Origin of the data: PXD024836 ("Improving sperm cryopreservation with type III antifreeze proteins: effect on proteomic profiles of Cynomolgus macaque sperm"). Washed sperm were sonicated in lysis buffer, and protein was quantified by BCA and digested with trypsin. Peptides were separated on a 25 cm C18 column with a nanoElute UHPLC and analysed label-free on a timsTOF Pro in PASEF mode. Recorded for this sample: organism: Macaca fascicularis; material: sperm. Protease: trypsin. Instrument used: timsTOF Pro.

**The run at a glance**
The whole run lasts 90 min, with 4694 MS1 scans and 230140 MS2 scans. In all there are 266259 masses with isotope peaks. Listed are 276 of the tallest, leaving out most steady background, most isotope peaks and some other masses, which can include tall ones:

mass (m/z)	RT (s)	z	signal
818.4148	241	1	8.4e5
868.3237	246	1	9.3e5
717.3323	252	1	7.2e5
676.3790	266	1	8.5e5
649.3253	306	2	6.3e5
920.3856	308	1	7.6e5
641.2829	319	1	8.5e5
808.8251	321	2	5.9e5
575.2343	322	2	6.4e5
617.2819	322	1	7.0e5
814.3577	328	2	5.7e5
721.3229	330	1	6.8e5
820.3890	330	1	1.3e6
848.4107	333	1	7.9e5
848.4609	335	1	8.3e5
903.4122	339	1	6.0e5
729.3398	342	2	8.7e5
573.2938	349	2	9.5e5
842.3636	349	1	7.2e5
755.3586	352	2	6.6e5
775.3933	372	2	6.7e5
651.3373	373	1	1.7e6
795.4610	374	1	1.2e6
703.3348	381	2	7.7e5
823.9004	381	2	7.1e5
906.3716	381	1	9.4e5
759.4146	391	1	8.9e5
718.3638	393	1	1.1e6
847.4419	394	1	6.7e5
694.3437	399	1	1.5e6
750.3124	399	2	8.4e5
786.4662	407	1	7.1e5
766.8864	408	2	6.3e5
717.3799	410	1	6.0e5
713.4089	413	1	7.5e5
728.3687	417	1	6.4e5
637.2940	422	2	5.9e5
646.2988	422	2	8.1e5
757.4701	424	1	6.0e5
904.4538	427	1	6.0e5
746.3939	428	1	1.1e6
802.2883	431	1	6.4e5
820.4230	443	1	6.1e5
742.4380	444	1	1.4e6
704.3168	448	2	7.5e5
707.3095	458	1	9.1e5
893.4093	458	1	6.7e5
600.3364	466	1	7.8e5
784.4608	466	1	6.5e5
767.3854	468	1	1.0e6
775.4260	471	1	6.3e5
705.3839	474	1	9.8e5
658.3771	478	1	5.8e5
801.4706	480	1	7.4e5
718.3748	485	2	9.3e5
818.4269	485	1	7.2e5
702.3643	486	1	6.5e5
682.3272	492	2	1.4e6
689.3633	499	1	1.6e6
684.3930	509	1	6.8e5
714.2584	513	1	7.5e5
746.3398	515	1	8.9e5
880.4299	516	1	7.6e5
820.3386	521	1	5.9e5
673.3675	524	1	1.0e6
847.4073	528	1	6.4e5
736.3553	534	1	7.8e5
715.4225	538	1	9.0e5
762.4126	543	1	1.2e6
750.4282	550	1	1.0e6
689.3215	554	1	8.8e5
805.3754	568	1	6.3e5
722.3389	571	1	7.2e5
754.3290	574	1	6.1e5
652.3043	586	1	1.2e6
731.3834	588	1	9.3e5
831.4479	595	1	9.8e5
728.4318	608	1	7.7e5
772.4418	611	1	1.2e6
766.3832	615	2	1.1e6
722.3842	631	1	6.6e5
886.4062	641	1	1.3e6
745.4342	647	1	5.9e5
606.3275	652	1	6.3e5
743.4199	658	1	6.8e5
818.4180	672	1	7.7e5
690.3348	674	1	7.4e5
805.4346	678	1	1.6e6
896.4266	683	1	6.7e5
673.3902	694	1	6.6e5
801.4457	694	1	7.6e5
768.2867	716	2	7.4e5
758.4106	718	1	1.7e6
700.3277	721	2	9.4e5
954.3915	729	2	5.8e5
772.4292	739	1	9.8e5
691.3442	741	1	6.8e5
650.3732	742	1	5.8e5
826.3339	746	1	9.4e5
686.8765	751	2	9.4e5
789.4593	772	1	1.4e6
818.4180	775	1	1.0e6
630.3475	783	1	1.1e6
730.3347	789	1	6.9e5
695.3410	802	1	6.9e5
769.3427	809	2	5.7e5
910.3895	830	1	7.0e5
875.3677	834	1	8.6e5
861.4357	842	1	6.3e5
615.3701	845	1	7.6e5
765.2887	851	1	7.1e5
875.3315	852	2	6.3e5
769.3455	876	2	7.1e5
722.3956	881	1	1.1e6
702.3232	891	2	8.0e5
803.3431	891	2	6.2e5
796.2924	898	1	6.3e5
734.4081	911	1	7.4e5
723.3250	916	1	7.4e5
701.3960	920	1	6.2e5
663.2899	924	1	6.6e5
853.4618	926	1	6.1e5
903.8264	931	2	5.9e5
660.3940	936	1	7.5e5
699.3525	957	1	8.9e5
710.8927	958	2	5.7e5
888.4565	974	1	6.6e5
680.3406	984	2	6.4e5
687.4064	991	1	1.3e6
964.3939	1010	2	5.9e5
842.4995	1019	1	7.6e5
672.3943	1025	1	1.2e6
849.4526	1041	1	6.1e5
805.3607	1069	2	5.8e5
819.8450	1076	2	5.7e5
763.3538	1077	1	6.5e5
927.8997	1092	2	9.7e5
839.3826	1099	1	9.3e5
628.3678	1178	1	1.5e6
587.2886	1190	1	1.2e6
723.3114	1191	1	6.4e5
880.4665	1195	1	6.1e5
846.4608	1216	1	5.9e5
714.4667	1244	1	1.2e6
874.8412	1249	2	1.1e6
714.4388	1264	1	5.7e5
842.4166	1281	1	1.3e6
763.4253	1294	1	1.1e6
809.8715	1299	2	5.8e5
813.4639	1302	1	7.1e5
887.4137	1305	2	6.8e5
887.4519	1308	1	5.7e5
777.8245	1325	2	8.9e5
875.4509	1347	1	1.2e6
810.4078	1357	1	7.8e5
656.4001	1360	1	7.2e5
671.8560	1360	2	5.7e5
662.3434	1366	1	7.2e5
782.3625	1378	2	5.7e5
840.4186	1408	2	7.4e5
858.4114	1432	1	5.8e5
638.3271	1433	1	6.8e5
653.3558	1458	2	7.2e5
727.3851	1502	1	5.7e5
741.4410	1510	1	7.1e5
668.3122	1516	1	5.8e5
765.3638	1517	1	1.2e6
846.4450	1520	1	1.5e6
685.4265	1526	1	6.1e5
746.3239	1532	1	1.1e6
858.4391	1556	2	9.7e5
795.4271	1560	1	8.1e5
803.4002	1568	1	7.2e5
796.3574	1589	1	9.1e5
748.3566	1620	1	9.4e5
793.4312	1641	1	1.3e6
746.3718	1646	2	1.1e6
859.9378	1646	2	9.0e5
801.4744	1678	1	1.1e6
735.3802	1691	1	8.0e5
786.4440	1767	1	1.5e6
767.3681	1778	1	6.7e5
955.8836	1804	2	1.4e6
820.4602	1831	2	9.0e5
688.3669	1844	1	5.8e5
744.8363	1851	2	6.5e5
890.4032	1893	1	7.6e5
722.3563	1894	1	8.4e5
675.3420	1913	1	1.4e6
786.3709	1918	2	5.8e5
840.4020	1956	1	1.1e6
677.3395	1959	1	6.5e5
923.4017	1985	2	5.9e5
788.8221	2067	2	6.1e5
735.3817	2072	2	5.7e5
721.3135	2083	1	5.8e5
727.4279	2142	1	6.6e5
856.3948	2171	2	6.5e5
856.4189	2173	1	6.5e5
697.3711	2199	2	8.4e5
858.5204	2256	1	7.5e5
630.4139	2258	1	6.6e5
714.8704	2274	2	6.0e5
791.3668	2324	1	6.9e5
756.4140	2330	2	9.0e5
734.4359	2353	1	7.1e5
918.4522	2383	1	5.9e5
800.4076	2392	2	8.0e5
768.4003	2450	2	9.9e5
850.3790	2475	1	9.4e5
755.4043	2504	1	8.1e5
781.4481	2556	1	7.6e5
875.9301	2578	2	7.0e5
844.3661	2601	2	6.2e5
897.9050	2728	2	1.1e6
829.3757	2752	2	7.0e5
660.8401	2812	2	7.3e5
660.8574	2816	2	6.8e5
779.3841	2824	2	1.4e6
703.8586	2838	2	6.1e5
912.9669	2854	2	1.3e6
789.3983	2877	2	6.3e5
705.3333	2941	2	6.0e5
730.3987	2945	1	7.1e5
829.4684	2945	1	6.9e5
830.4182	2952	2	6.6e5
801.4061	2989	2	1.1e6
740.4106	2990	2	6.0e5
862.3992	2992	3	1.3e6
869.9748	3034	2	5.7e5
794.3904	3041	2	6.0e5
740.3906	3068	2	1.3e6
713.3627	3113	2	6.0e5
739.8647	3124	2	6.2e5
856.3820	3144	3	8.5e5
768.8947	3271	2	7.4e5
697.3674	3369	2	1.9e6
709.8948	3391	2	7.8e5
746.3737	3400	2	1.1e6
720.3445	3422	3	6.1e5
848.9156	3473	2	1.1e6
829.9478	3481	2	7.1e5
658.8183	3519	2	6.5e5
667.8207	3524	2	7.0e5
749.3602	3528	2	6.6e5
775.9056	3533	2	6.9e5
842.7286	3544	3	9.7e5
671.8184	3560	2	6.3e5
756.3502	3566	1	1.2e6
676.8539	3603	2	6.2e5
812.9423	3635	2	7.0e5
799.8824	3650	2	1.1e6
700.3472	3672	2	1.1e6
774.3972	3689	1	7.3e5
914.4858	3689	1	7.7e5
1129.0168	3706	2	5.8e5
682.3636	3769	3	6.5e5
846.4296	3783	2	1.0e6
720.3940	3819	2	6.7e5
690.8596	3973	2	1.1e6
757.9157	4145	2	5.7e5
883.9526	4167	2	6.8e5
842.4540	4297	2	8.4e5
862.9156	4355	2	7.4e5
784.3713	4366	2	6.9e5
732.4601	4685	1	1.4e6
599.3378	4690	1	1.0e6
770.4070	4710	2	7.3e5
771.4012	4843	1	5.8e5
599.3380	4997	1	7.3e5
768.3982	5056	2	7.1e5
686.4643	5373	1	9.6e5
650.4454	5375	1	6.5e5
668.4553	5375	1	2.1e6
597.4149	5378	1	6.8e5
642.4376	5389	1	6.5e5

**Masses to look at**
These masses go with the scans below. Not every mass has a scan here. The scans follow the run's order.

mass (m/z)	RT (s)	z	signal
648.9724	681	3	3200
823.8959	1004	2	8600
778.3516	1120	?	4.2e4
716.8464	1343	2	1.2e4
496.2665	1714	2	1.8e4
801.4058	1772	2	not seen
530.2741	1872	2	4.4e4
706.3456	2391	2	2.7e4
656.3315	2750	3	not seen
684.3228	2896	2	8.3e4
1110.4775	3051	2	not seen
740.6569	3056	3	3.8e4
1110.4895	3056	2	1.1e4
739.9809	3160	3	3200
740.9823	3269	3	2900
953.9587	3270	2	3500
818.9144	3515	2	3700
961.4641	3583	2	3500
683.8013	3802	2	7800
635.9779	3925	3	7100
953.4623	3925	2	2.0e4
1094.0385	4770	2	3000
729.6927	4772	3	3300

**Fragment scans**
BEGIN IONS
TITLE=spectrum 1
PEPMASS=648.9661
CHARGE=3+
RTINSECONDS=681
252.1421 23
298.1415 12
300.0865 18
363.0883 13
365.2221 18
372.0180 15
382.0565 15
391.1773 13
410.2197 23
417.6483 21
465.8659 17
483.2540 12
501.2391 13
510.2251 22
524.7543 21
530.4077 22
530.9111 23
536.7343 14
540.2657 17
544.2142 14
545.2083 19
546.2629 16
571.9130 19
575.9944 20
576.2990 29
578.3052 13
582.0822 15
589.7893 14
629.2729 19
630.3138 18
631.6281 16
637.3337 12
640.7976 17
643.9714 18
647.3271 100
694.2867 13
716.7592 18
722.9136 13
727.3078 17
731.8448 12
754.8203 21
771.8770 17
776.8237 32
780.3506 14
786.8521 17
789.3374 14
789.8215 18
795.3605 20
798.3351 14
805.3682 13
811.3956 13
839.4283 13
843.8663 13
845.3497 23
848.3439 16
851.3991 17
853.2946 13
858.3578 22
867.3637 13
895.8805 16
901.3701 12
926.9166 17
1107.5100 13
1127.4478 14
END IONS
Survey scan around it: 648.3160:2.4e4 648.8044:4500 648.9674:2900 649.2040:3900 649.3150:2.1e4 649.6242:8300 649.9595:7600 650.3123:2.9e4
Peak assignments: 576.2990: y6, 647.3271: y7 +A, 851.3991: y16++, 524.7543: b9++, 630.3138: y7-NH3, 640.7976: b11-H2O++
Rank 1: DKLPHQVDDSYAGPSTSK
Probability correct: 60%
Could also be: something unlisted 40%

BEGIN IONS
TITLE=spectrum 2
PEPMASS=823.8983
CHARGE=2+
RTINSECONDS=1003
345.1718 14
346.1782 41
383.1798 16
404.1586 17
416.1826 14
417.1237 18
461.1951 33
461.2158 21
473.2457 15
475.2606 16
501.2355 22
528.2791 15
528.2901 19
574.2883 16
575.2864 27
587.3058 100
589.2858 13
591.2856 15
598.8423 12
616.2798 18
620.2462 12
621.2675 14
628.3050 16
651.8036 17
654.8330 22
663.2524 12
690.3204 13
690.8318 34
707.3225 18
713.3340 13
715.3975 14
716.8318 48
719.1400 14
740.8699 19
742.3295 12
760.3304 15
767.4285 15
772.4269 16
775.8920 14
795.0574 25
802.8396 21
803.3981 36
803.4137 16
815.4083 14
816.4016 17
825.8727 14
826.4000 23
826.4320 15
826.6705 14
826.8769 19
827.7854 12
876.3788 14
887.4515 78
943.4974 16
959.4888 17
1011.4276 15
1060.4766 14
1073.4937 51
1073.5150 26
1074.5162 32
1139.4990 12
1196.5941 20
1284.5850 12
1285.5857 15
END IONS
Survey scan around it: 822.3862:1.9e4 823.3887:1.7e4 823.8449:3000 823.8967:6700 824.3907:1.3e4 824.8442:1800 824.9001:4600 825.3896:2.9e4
Peak assignments: 587.3058: y5, 715.3975: y6 +K, 772.4269: y7 +G, 887.4515: y8 +D, 1073.5150: y10 +DA, 716.8318: y13++ +MDI, 346.1782: b3 +TIM, 461.1951: b4 +D, 574.2883: b5 +I, 1060.4766: b10, 1285.5857: b12 +PQ, 345.1718: y3-NH3, 1284.5850: y12-NH3, 742.3295: b7-H2O, 1074.5162: y10 M+1
Rank 1: TIMDIDADGKPQTNK
Probability correct: 99%
Could also be: none found

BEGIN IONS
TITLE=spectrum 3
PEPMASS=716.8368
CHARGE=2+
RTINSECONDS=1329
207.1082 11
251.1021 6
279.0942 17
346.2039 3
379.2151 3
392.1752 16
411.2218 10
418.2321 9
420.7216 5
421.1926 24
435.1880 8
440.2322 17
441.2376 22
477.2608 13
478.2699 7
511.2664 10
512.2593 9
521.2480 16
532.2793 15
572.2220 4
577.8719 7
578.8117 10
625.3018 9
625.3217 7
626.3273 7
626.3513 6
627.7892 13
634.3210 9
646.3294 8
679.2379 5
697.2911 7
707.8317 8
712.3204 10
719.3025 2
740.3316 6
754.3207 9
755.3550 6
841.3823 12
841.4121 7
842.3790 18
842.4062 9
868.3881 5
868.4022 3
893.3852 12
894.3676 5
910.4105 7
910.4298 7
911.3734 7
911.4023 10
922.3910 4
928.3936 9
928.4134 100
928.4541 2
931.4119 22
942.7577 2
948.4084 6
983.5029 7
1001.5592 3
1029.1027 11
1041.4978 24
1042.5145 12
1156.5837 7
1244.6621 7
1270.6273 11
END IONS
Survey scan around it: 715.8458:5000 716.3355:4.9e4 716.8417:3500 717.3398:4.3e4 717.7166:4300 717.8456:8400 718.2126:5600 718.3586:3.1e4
Peak assignments: 440.2322: y3 +HQR, 511.2664: y4 +A, 625.3018: y5 +N, 841.3823: y7 +SE, 421.1926: y7++, 928.4134: y8 +S, 1041.4978: y9 +L, 521.2480: y9++, 279.0942: b2 +YD, 392.1752: b3 +I, 922.3910: b8, 910.4105: y8-H2O, 911.3734: y8-NH3, 251.1021: a2, 707.8317: p-H2O++
Rank 1: YDILSSENAHQR
Probability correct: 99%
Could also be: none found

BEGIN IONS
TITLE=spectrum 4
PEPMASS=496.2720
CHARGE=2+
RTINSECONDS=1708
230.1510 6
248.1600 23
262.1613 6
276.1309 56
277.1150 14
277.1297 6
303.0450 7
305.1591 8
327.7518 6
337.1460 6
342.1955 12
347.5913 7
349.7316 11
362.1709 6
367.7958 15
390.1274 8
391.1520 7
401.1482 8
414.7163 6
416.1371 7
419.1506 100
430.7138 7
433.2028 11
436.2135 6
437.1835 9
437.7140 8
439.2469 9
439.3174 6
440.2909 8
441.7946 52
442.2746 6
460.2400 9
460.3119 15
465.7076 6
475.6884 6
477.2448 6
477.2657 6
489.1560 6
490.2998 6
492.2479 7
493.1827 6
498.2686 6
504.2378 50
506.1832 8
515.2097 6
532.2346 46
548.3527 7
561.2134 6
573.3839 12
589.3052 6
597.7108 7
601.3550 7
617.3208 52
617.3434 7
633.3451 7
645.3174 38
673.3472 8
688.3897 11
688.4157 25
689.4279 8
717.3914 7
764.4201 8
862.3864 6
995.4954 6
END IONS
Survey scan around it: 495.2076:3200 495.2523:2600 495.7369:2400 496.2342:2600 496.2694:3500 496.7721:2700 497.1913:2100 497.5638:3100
Peak assignments: 248.1600: y2 +TK, 460.3119: y4 +LV, 573.3839: y5 +I, 688.4157: y6 +D, 419.1506: b4, 532.2346: b5 +I, 645.3174: b6 +L, 230.1510: y2-H2O, 276.1309: a3, 504.2378: a5, 617.3208: a6
Rank 1: GT(-h2o)YDILVTK
Probability correct: 85%
Could also be: something unlisted 15%

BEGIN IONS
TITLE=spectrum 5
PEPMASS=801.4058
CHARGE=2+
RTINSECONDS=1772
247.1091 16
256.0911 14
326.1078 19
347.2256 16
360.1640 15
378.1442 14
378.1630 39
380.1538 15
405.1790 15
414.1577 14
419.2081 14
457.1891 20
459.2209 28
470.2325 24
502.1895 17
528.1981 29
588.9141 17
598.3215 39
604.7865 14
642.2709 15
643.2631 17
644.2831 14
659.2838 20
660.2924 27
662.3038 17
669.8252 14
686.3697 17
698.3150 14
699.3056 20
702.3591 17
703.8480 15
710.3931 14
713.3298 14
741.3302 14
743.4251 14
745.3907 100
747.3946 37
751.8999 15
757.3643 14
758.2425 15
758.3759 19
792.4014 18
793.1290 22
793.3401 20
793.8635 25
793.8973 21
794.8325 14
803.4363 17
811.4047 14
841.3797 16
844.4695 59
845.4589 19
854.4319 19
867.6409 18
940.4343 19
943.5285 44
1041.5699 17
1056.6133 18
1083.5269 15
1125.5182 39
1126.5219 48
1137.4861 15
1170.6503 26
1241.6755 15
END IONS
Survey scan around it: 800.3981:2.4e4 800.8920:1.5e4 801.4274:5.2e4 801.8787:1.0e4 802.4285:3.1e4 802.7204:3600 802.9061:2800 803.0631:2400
Peak assignments: 347.2256: y3 +SLK, 598.3215: y5 +HN, 745.3907: y6 +F, 844.4695: y7 +V, 943.5285: y8 +V, 1056.6133: y9 +L, 1170.6503: y10 +N, 1241.6755: y11 +A, 659.2838: b7, 758.3759: b8 +V, 414.1577: b5-H2O, 528.1981: b6-H2O, 642.2709: b7-NH3, 741.3302: b8-NH3, 792.4014: p-H2O++
Rank 1: TGSDANLVVFHNSLK
Probability correct: 99%
Could also be: none found

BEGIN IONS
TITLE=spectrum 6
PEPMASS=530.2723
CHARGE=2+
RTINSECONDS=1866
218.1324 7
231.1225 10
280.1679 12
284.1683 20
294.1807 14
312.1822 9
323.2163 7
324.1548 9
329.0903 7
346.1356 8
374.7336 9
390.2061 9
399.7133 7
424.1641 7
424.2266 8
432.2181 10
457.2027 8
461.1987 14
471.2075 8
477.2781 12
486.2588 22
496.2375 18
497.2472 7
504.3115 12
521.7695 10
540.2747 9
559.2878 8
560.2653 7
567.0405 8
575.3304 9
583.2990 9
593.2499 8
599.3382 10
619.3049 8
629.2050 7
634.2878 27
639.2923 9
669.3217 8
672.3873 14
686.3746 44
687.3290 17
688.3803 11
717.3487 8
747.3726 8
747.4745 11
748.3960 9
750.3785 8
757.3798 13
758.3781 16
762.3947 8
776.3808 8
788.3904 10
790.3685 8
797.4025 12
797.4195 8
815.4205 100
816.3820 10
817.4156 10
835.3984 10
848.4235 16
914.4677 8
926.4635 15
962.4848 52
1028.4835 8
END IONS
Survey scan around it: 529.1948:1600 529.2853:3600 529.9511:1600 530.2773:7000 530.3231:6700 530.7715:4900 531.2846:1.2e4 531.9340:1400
Peak assignments: 284.1683: y2 +HK, 486.2588: y4 +TT, 599.3382: y5 +L, 686.3746: y6 +S, 815.4205: y7 +E, 962.4848: y8 +F, 461.1987: b4, 776.3808: b7 +LTT, 797.4195: y7-H2O, 758.3781: b7-H2O
Rank 1: PFESLTTHK
Probability correct: 99%
Could also be: none found

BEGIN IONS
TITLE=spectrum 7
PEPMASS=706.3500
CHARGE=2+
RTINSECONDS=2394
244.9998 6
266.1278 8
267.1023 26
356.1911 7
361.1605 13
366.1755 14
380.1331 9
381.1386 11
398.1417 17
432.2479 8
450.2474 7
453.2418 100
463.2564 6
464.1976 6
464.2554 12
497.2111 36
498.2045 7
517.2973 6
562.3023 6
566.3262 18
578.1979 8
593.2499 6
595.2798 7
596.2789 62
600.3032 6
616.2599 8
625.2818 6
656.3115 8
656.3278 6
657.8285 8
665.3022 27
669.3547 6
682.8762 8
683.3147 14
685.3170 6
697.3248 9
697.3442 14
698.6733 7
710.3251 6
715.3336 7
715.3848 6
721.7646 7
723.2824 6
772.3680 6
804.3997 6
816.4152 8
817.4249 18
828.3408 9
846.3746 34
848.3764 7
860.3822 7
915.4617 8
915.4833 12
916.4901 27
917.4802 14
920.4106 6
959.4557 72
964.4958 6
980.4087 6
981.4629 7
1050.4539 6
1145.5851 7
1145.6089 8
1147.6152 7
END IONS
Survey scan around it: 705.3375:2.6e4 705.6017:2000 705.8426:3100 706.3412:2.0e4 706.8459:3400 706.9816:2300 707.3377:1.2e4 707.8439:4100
Peak assignments: 356.1911: y3 +LSH, 453.2418: y4 +P, 566.3262: y5 +L, 816.4152: y7 +SY, 915.4833: y8 +V, 1145.6089: y10 +MV, 267.1023: b2 +HE, 398.1417: b3 +M, 497.2111: b4 +V, 596.2789: b5 +V, 683.3147: b6 +S, 846.3746: b7 +Y, 959.4557: b8 +L, 380.1331: b3-H2O, 665.3022: b6-H2O, 697.3442: p-H2O++
Rank 1: HEMVVSYLPLSH
Probability correct: 99%
Could also be: none found

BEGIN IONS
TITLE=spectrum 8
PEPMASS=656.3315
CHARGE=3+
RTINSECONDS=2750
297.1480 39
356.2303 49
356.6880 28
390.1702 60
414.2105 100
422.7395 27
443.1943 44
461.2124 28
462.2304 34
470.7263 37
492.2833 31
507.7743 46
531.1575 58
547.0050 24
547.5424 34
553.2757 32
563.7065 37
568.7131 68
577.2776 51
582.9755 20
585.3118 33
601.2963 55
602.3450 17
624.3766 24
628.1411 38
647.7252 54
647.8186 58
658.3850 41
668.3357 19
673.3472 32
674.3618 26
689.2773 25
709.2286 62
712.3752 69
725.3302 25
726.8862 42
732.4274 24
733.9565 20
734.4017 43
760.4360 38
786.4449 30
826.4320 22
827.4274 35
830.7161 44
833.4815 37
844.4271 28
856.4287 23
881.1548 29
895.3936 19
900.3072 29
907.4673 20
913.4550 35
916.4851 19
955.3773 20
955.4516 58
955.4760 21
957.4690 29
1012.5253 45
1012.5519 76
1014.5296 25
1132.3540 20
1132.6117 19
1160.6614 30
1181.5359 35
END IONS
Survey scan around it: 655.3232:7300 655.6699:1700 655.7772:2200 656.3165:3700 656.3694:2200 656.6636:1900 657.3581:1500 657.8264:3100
Peak assignments: 390.1702: y3 +HAY, 461.2124: y4 +A, 786.4449: y7 +LLV, 1012.5519: y9 +PE, 414.2105: b3 +IHY, 712.3752: b6 +IGQ, 356.6880: b6++, 826.4320: b7 +N, 955.4516: b8 +E, 1181.5359: b10 +PE, 647.8186: b11++ +L, 462.2304: YIGQ internal
Rank 1: IHYIGQNEPELLVAHAY
Probability correct: 99%
Could also be: none found

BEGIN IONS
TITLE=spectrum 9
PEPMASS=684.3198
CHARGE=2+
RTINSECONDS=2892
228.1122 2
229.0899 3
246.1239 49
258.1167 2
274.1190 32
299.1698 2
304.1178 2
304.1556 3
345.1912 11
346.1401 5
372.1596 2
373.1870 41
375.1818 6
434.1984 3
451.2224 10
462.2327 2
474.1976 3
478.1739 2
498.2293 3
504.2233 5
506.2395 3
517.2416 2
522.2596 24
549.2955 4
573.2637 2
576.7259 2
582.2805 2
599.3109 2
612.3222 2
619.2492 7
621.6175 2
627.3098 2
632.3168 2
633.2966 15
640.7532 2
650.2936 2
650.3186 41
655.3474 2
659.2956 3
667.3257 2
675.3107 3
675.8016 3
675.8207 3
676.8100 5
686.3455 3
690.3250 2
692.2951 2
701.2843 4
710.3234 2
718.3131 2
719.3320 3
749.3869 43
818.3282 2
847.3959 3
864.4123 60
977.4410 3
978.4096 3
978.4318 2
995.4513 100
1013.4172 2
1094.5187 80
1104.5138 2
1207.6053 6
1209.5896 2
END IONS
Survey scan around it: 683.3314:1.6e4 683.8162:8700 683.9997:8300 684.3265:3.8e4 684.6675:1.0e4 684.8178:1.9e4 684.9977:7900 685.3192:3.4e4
Peak assignments: 304.1556: y2 +ER, 451.2224: y3 +F, 522.2596: y4 +A, 650.3186: y5 +Q, 749.3869: y6 +V, 864.4123: y7 +D, 995.4513: y8 +M, 498.2293: y8++, 1094.5187: y9 +V, 1207.6053: y10 +L, 274.1190: b2 +C(cam)L, 373.1870: b3 +V, 504.2233: b4 +M, 619.2492: b5 +D, 718.3131: b6 +V, 434.1984: y3-NH3, 633.2966: y5-NH3, 977.4410: y8-H2O, 978.4318: y8-NH3, 246.1239: a2, 345.1912: a3, 690.3250: a6, 675.3107: p-H2O++, 675.8016: p-NH3++, 299.1698: VQA internal, 346.1401: VMD internal, 474.1976: MDVQ internal
Rank 1: C(cam)LVMDVQAFER
Probability correct: 99%
Could also be: none found

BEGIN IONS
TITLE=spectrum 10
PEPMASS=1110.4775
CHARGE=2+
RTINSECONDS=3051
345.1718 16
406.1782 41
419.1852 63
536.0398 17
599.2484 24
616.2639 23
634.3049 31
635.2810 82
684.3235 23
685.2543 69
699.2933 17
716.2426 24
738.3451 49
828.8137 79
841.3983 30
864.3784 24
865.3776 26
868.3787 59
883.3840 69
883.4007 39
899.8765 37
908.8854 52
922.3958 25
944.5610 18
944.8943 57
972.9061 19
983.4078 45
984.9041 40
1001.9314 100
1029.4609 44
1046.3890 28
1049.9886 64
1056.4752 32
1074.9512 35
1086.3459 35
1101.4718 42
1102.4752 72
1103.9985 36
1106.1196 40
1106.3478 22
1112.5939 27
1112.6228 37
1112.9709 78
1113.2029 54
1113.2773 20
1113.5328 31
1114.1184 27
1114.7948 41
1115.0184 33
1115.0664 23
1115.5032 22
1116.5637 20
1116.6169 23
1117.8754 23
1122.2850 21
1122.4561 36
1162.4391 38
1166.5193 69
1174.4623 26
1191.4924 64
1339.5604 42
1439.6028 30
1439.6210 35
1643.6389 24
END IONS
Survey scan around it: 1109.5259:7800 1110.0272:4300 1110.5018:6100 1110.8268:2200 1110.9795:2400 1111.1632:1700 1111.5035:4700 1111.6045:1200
Peak assignments: 868.3787: y7, 983.4078: y8 +D, 1191.4924: y10 +HA, 1439.6210: y12 +TF, 908.8854: y15++ +ETF, 1074.9512: y18++ +FNA, 1029.4609: b9, 1166.5193: b10 +H, 1643.6389: b14, 972.9061: b17++ +TLS, 345.1718: y3-H2O, 1174.4623: y10-NH3, 899.8765: y15-H2O++, 616.2639: b6-H2O, 864.3784: b8-H2O, 865.3776: b8-NH3, 1101.4718: p-H2O++
Rank 1: AFNAETFTFHADMC(cam)TLSEK
Probability correct: 99%
Could also be: none found

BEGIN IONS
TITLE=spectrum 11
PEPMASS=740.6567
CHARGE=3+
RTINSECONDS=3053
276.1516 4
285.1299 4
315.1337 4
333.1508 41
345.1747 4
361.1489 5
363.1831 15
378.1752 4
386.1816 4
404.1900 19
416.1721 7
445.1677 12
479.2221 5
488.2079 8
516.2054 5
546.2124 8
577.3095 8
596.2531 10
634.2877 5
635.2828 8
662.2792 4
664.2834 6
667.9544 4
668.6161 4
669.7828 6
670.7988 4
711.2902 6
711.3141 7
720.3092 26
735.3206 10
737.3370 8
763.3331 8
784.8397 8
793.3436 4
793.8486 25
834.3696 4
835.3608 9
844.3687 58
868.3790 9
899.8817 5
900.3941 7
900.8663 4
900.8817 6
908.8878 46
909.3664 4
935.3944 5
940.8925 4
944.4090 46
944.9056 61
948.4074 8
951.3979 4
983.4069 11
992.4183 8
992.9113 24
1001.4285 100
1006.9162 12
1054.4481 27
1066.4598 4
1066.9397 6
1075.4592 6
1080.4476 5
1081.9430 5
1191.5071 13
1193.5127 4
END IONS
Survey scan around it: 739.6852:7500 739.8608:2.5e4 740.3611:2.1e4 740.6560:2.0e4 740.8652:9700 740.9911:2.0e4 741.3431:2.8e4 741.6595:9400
The same neutral mass as scan 10, in a different charge state and at about the same time. The peaks in common include that scan's y7, y8, y10 and y15++.
Peak assignments: 276.1516: y2 +EK, 363.1831: y3 +S, 577.3095: y5 +TL, 737.3370: y6 +C(cam), 868.3790: y7 +M, 983.4069: y8 +D, 1054.4481: y9 +A, 1191.5071: y10 +H, 596.2531: y10++, 669.7828: y11++ +F, 720.3092: y12++ +T, 793.8486: y13++ +F, 844.3687: y14++ +T, 908.8878: y15++ +E, 944.4090: y16++ +A, 1001.4285: y17++ +N, 667.9544: y17+++, 333.1508: b3 +AFN, 404.1900: b4 +A, 634.2877: b6 +ET, 345.1747: y3-H2O, 711.3141: y12-H2O++, 784.8397: y13-H2O++, 835.3608: y14-H2O++, 899.8817: y15-H2O++, 935.3944: y16-H2O++, 992.4183: y17-H2O++, 992.9113: y17-NH3++, 1066.4598: y18-NH3++, 386.1816: b4-H2O, 516.2054: b5-NH3, 763.3331: b7-H2O, 285.1299: FH internal, 416.1721: NAET internal, 944.9056: y16++ M+1
Rank 1: AFNAETFTFHADMC(cam)TLSEK
Probability correct: 99%
Could also be: none found

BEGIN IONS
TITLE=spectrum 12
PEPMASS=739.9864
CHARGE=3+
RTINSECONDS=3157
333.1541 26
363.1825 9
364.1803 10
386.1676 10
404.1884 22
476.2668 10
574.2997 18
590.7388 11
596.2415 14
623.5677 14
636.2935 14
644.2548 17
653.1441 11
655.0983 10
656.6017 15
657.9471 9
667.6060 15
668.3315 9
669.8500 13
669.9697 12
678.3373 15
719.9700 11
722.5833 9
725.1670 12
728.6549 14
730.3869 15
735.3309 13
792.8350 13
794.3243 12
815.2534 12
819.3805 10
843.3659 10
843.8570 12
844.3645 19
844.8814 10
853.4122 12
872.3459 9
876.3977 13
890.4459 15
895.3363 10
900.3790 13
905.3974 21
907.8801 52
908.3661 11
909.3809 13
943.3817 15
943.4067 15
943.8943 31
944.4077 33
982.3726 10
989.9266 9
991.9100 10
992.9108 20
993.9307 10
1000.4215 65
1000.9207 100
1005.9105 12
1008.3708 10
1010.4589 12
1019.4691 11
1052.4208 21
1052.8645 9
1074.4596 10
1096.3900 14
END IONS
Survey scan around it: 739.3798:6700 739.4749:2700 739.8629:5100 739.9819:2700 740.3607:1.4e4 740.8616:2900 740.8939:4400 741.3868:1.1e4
Peak assignments: 363.1825: y3 +SEK, 476.2668: y4 +L, 1052.4208: y9, 792.8350: y13++, 843.3659: y14++ +T, 907.8801: y15++ +E, 943.4067: y16++ +A, 1000.4215: y17++ +N, 333.1541: b3 +AFN, 404.1884: b4 +A, 991.9100: y17-NH3++, 1000.9207: y17++ M+1
Rank 1: AFNAETFTFHADM(ox)C(cam)T(-h2o)LSEK
Probability correct: 20%
Could also be: AFNAETFTFHAD(-h2o)M(ox)C(cam)TLSEK 15%; something unlisted 65%

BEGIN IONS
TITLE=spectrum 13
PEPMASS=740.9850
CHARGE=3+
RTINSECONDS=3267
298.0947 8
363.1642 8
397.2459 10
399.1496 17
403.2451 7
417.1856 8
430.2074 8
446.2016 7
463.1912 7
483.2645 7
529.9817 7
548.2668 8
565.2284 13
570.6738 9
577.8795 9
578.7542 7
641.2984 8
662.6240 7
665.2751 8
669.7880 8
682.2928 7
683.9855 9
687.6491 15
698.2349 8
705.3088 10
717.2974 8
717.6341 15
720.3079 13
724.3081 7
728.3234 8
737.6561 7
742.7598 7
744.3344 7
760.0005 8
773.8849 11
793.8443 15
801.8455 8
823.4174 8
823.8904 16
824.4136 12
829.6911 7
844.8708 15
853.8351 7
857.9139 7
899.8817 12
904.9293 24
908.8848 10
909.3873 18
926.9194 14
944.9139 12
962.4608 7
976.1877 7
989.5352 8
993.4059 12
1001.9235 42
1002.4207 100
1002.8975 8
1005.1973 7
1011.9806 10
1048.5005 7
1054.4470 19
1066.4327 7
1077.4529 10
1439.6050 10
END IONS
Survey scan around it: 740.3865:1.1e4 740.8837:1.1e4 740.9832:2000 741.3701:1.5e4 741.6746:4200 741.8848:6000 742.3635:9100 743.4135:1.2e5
Compared with scan 11, this peptide measures about 0.98 Da heavier. The peaks in common include scan 11's y9, y11++, y12++, y13++ and y15++. Shifted by that mass, divided by the ion's charge: that scan's y17++ to 1001.9235.
Peak assignments: 1054.4470: y9, 669.7880: y11++ +FH, 1439.6050: y12 +T, 720.3079: y12++, 793.8443: y13++ +F, 908.8848: y15++ +ET, 1001.9235: y17++ +N(deam)A, 899.8817: y15-H2O++, 993.4059: y17-NH3++, 1066.4327: y18-H2O++, 909.3873: y15++ M+1, 1002.4207: y17++ M+1
Rank 1: AFN(deam)AETFTFHADMC(cam)TLSEK
Probability correct: 65%
Could also be: something unlisted 35%

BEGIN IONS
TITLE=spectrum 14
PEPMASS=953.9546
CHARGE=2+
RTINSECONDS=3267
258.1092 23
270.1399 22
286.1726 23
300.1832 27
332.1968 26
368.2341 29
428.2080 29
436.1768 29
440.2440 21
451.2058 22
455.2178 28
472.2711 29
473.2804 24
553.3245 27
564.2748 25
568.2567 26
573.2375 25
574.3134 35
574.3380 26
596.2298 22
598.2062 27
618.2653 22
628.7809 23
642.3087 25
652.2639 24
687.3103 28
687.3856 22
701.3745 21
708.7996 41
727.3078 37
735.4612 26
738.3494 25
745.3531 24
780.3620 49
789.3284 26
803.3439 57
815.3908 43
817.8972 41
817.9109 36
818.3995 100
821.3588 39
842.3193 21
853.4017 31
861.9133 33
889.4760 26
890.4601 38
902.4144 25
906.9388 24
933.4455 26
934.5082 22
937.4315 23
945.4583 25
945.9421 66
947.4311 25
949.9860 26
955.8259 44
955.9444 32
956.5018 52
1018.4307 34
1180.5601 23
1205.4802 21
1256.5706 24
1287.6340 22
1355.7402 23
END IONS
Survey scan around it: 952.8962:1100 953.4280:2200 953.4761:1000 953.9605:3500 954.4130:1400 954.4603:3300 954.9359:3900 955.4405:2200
Peak assignments: no assignments
Rank 1: none found

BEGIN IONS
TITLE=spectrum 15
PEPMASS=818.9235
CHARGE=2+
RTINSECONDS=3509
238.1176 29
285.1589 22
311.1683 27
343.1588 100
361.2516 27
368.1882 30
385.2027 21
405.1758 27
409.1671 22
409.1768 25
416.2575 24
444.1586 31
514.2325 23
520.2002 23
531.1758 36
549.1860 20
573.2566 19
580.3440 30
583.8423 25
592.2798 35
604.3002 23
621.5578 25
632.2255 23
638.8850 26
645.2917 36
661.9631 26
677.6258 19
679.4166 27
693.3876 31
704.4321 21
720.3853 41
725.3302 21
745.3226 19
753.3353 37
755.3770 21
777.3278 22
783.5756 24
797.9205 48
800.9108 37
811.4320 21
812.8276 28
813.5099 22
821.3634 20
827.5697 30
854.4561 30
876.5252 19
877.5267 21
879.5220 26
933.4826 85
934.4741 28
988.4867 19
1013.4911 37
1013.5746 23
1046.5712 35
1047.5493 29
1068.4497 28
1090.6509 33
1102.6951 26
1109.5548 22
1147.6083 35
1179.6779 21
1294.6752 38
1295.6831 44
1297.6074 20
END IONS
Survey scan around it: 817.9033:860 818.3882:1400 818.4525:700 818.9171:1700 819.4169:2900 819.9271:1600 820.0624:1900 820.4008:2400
Peak assignments: 361.2516: y3 +TLK, 933.4826: y8, 1046.5712: y9 +I, 1147.6083: y10 +T, 1294.6752: y11 +F, 343.1588: b3 +NEV, 573.2566: b5-H2O, 1295.6831: y11 M+1
Rank 1: NEVFTIDDTLQTLK
Probability correct: 70%
Could also be: something unlisted 30%

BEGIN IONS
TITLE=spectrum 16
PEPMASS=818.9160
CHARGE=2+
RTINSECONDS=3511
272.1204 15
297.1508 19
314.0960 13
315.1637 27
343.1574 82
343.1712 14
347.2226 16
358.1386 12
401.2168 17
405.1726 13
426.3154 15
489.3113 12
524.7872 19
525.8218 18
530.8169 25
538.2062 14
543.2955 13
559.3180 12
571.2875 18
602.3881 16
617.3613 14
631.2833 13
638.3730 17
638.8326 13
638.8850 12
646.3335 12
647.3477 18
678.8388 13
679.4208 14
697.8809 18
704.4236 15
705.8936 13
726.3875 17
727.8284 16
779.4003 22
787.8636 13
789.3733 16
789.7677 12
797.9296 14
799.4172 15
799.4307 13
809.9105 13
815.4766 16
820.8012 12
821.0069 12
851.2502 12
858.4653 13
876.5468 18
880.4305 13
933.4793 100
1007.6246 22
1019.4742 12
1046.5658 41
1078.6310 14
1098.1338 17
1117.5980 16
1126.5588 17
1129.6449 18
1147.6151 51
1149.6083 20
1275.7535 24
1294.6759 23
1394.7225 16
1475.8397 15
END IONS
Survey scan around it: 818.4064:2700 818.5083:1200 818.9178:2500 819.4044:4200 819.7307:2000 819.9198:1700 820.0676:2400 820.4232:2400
Peak assignments: 489.3113: y4, 602.3881: y5 +L, 933.4793: y8 +DDT, 1046.5658: y9 +I, 1147.6151: y10 +T, 1294.6759: y11 +F, 343.1574: b3 +NEV, 401.2168: y7-NH3++, 638.8326: y11-H2O++, 315.1637: a3, 809.9105: p-H2O++
Rank 1: NEVFTIDDTLQTLK
Probability correct: 90%
Could also be: none found

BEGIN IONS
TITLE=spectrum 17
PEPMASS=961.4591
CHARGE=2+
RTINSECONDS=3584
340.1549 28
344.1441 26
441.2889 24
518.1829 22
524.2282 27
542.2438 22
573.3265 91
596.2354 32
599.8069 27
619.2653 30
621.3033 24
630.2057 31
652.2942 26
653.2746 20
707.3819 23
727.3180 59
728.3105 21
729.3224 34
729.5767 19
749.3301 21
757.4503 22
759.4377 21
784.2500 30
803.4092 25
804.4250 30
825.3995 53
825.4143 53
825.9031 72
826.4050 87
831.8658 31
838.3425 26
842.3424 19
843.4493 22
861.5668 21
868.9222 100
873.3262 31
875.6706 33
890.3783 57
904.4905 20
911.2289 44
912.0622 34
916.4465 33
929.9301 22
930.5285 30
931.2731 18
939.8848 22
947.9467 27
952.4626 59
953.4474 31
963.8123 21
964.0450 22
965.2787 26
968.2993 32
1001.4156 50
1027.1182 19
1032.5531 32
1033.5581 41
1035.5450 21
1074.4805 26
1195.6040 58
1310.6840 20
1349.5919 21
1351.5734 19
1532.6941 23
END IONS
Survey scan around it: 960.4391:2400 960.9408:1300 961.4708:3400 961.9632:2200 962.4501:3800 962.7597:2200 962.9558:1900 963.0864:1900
Peak assignments: 573.3265: y5, 757.4503: y7 +AL, 904.4905: y8 +M(ox), 1032.5531: y9 +Q, 1195.6040: y10 +Y, 825.4143: y14++, 868.9222: y15++ +S, 727.3180: b7, 890.3783: b8 +Y, 1349.5919: b12, 596.2354: b6-H2O, 1001.4156: b9-NH3, 952.4626: p-H2O++, 1033.5581: y9 M+1
Rank 1: GQSPEDIYQM(ox)ALNQALK
Probability correct: 90%
Could also be: none found

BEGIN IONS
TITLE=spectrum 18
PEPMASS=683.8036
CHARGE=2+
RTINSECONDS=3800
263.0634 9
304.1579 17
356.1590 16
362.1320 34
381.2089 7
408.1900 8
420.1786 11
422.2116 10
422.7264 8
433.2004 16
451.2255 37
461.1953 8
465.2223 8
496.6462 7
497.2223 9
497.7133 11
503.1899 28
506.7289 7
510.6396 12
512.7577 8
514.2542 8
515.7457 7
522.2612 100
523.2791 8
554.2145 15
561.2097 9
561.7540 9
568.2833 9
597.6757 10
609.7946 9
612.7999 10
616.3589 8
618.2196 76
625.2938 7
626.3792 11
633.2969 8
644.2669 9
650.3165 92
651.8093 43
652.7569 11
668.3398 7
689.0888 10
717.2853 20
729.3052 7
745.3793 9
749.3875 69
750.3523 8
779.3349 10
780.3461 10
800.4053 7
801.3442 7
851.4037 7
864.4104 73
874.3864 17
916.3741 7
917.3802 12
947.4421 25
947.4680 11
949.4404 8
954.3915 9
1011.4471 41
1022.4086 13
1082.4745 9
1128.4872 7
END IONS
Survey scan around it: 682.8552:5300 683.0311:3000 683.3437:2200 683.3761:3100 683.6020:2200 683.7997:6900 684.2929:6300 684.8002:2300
Relative to scan 9, this peptide measures about 1.03 Da lighter. Recurring here: that scan's y2, y3, y4, y5, y6 and y7. Shifted by that mass: scan 9's b4 to 503.1899, b5 to 618.2196, b6 to 717.2853.
Peak assignments: 304.1579: y2 +ER, 451.2255: y3 +F, 522.2612: y4 +A, 650.3165: y5 +Q, 749.3875: y6 +V, 864.4104: y7 +D, 1011.4471: y8 +M(ox), 356.1590: b3 +C(pyrocam)LV, 503.1899: b4 +M(ox), 618.2196: b5 +D, 717.2853: b6 +V, 916.3741: b8 +QA, 633.2969: y5-NH3, 947.4421: y8-CH4SO, 497.2223: y8-H2O++, 497.7133: y8-NH3++, 1128.4872: b10-CH4SO, 362.1320: VM(ox)D internal
Rank 1: C(pyrocam)LVM(ox)DVQAFER
Probability correct: 70%
Could also be: something unlisted 30%

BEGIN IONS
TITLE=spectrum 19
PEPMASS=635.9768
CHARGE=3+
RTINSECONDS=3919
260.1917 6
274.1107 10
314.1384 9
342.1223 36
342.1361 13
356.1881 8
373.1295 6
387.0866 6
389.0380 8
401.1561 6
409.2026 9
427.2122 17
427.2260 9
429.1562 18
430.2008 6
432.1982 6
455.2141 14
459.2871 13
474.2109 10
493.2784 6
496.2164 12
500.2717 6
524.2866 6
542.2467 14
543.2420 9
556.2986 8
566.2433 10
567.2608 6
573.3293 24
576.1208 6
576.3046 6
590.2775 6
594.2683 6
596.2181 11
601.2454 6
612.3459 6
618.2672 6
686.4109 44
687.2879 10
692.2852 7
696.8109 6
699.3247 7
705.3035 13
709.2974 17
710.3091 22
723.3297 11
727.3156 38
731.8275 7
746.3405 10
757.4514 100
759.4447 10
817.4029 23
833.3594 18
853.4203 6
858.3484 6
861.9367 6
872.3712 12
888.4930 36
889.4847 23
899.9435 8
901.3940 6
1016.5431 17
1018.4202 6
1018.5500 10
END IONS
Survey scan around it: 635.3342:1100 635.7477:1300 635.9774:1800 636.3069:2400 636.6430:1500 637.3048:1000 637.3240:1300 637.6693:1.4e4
Against scan 17, the neutral mass is about 16.00 Da lighter. The peaks in common include that scan's b7, y5 and y7. Moved by the same mass, divided by the ion's charge: that scan's y8 to 888.4930, y9 to 1016.5431, y14++ to 817.4029.
Peak assignments: 260.1917: y2 +LK, 459.2871: y4 +QA, 573.3293: y5 +N, 686.4109: y6 +L, 757.4514: y7 +A, 888.4930: y8 +M, 1016.5431: y9 +Q, 817.4029: y14++, 727.3156: b7, 556.2986: y5-NH3, 596.2181: b6-H2O, 872.3712: b8-H2O, 699.3247: a7, 342.1223: PED internal, 356.1881: LNQ internal, 427.2260: ALNQ internal, 429.1562: SPED internal, 618.2672: PEDIY internal
Rank 1: GQSPEDIYQMALNQALK
Probability correct: 99%
Could also be: none found

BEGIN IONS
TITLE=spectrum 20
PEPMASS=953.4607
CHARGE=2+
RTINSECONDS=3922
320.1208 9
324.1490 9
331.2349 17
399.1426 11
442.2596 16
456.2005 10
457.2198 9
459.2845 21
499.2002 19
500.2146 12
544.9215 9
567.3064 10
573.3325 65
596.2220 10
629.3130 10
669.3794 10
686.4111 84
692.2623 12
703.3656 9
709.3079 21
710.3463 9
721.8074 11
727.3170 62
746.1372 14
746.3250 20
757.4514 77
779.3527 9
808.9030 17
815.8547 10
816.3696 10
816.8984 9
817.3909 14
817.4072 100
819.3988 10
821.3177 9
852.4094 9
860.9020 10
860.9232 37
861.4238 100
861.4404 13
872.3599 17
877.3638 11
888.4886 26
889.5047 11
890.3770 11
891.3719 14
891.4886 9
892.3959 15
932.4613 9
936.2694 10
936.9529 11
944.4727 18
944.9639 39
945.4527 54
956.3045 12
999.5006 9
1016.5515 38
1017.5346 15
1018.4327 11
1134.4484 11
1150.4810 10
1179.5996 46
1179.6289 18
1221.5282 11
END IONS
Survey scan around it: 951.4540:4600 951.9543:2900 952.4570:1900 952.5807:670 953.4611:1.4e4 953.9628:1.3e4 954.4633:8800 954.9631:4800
The same neutral mass as scan 19, at another charge and at about the same time. The peaks in common include that scan's b7, y4, y5, y6, y7, y8, y9 and y14++.
Peak assignments: 331.2349: y3 +ALK, 459.2845: y4 +Q, 573.3325: y5 +N, 686.4111: y6 +L, 757.4514: y7 +A, 888.4886: y8 +M, 1016.5515: y9 +Q, 1179.6289: y10 +Y, 817.4072: y14++, 860.9232: y15++ +S, 499.2002: b5, 727.3170: b7 +DI, 890.3770: b8 +Y, 1018.4327: b9 +Q, 442.2596: y4-NH3, 669.3794: y6-NH3, 999.5006: y9-NH3, 808.9030: y14-NH3++, 852.4094: y15-NH3++, 596.2220: b6-H2O, 709.3079: b7-H2O, 872.3599: b8-H2O, 944.4727: p-H2O++, 944.9639: p-NH3++, 746.3250: PEDIYQ internal
Rank 1: GQSPEDIYQMALNQALK
Probability correct: 99%
Could also be: none found

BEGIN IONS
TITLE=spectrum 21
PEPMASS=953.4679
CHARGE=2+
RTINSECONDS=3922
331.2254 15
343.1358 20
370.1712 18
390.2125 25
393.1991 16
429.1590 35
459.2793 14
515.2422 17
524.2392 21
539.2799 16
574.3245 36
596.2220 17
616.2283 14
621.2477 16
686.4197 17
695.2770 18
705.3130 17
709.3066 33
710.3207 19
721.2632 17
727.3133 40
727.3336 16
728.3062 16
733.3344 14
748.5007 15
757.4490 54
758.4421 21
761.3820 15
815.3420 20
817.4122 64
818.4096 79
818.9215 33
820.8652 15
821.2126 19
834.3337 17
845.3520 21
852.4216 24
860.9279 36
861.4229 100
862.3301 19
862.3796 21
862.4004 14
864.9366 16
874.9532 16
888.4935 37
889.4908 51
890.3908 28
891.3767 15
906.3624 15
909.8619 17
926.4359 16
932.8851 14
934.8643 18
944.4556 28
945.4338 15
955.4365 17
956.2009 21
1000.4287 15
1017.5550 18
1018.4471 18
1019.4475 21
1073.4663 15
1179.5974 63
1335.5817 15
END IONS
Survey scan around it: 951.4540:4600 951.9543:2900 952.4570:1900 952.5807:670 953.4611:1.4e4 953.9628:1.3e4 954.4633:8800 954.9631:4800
Same neutral mass as scan 19, in a different charge state and at about the same time. The peaks in common include scan 19's y6, y7, y8 and y14++.
Peak assignments: 686.4197: y6, 757.4490: y7 +A, 888.4935: y8 +M, 1179.5974: y10 +YQ, 817.4122: y14++, 860.9279: y15++ +S, 370.1712: b4, 727.3336: b7 +EDI, 890.3908: b8 +Y, 1018.4471: b9 +Q, 852.4216: y15-NH3++, 596.2220: b6-H2O, 709.3066: b7-H2O, 1000.4287: b9-H2O, 944.4556: p-H2O++, 429.1590: SPED internal, 1019.4475: b9 M+1
Rank 1: GQSPEDIYQMALNQALK
Probability correct: 99%
Could also be: none found

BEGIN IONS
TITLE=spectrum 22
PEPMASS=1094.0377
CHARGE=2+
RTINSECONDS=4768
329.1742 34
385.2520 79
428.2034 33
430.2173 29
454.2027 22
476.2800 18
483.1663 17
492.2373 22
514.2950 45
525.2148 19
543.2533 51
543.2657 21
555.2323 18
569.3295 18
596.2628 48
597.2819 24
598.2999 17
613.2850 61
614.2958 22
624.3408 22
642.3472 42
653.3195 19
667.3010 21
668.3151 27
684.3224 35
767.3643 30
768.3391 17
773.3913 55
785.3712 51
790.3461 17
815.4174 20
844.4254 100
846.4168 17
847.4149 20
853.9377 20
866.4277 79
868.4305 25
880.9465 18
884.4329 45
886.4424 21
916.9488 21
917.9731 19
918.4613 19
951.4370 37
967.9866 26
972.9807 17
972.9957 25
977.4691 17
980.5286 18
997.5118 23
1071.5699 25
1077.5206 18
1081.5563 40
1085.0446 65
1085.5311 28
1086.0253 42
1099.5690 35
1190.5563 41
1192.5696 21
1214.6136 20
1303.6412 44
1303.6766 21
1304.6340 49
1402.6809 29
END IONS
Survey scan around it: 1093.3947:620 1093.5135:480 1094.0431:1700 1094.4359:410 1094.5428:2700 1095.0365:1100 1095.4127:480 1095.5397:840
Peak assignments: 385.2520: y3 +PLR, 514.2950: y4 +E, 642.3472: y5 +Q, 773.3913: y6 +M, 844.4254: y7 +A, 1190.5563: y10 +TNM, 1303.6412: y11 +L, 1402.6809: y12 +V, 428.2034: b5, 613.2850: b7 +NA, 684.3224: b8 +A, 785.3712: b9 +T, 884.4329: b10 +V, 997.5118: b11 +L, 624.3408: y5-H2O, 525.2148: b6-NH3, 596.2628: b7-NH3, 667.3010: b8-NH3, 767.3643: b9-H2O, 768.3391: b9-NH3, 866.4277: b10-H2O, 1081.5563: b12-NH3, 1085.0446: p-H2O++, 1085.5311: p-NH3++, 1086.0253: p-NH3++ M+1, 1304.6340: y11 M+1
Rank 1: DGAIANAATVLTNMAMQEPLR
Probability correct: 99%
Could also be: none found

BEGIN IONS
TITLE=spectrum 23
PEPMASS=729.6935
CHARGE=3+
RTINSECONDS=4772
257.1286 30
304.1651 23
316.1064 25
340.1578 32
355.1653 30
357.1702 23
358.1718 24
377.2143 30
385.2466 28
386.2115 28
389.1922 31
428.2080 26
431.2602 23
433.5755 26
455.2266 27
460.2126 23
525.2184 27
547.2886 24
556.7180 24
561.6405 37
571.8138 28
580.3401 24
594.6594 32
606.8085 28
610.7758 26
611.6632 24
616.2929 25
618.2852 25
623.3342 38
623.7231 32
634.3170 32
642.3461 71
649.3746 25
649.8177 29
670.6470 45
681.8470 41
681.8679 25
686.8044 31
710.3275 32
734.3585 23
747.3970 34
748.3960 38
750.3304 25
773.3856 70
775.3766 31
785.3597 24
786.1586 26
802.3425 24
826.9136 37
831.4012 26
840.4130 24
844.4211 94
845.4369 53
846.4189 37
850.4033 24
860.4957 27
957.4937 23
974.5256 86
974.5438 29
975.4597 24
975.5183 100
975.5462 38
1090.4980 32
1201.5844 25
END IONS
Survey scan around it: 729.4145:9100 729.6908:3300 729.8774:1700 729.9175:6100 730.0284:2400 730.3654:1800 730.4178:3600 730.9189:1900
The same neutral mass as scan 22, at another charge and at about the same time. Shared peaks include that scan's b5, b9, y3, y5, y6 and y7.
Peak assignments: 385.2466: y3 +PLR, 642.3461: y5 +QE, 773.3856: y6 +M, 844.4211: y7 +A, 975.4597: y8 +M, 357.1702: b4, 428.2080: b5 +A, 785.3597: b9, 525.2184: b6-NH3
Rank 1: DGAIANAATVLTNMAMQEPLR
Probability correct: 90%
Could also be: none found

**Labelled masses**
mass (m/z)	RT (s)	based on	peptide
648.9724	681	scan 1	DKLPHQVDDSYAGPSTSK (uncertain)
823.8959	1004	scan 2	TIMDIDADGKPQTNK
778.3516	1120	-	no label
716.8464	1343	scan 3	YDILSSENAHQR
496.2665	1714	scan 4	GT(-h2o)YDILVTK
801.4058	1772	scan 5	TGSDANLVVFHNSLK
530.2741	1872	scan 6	PFESLTTHK
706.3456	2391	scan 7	HEMVVSYLPLSH
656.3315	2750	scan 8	IHYIGQNEPELLVAHAY
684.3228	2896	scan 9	C(cam)LVMDVQAFER
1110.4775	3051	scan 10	AFNAETFTFHADMC(cam)TLSEK
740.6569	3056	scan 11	AFNAETFTFHADMC(cam)TLSEK
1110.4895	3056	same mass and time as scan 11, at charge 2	AFNAETFTFHADMC(cam)TLSEK
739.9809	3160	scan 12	AFNAETFTFHADM(ox)C(cam)T(-h2o)LSEK (only a guess)
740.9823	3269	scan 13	AFN(deam)AETFTFHADMC(cam)TLSEK (uncertain)
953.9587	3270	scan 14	no label
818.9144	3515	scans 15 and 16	NEVFTIDDTLQTLK
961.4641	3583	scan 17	GQSPEDIYQM(ox)ALNQALK
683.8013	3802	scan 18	C(pyrocam)LVM(ox)DVQAFER (uncertain)
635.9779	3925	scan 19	GQSPEDIYQMALNQALK
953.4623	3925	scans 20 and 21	GQSPEDIYQMALNQALK
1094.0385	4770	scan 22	DGAIANAATVLTNMAMQEPLR
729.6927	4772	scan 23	DGAIANAATVLTNMAMQEPLR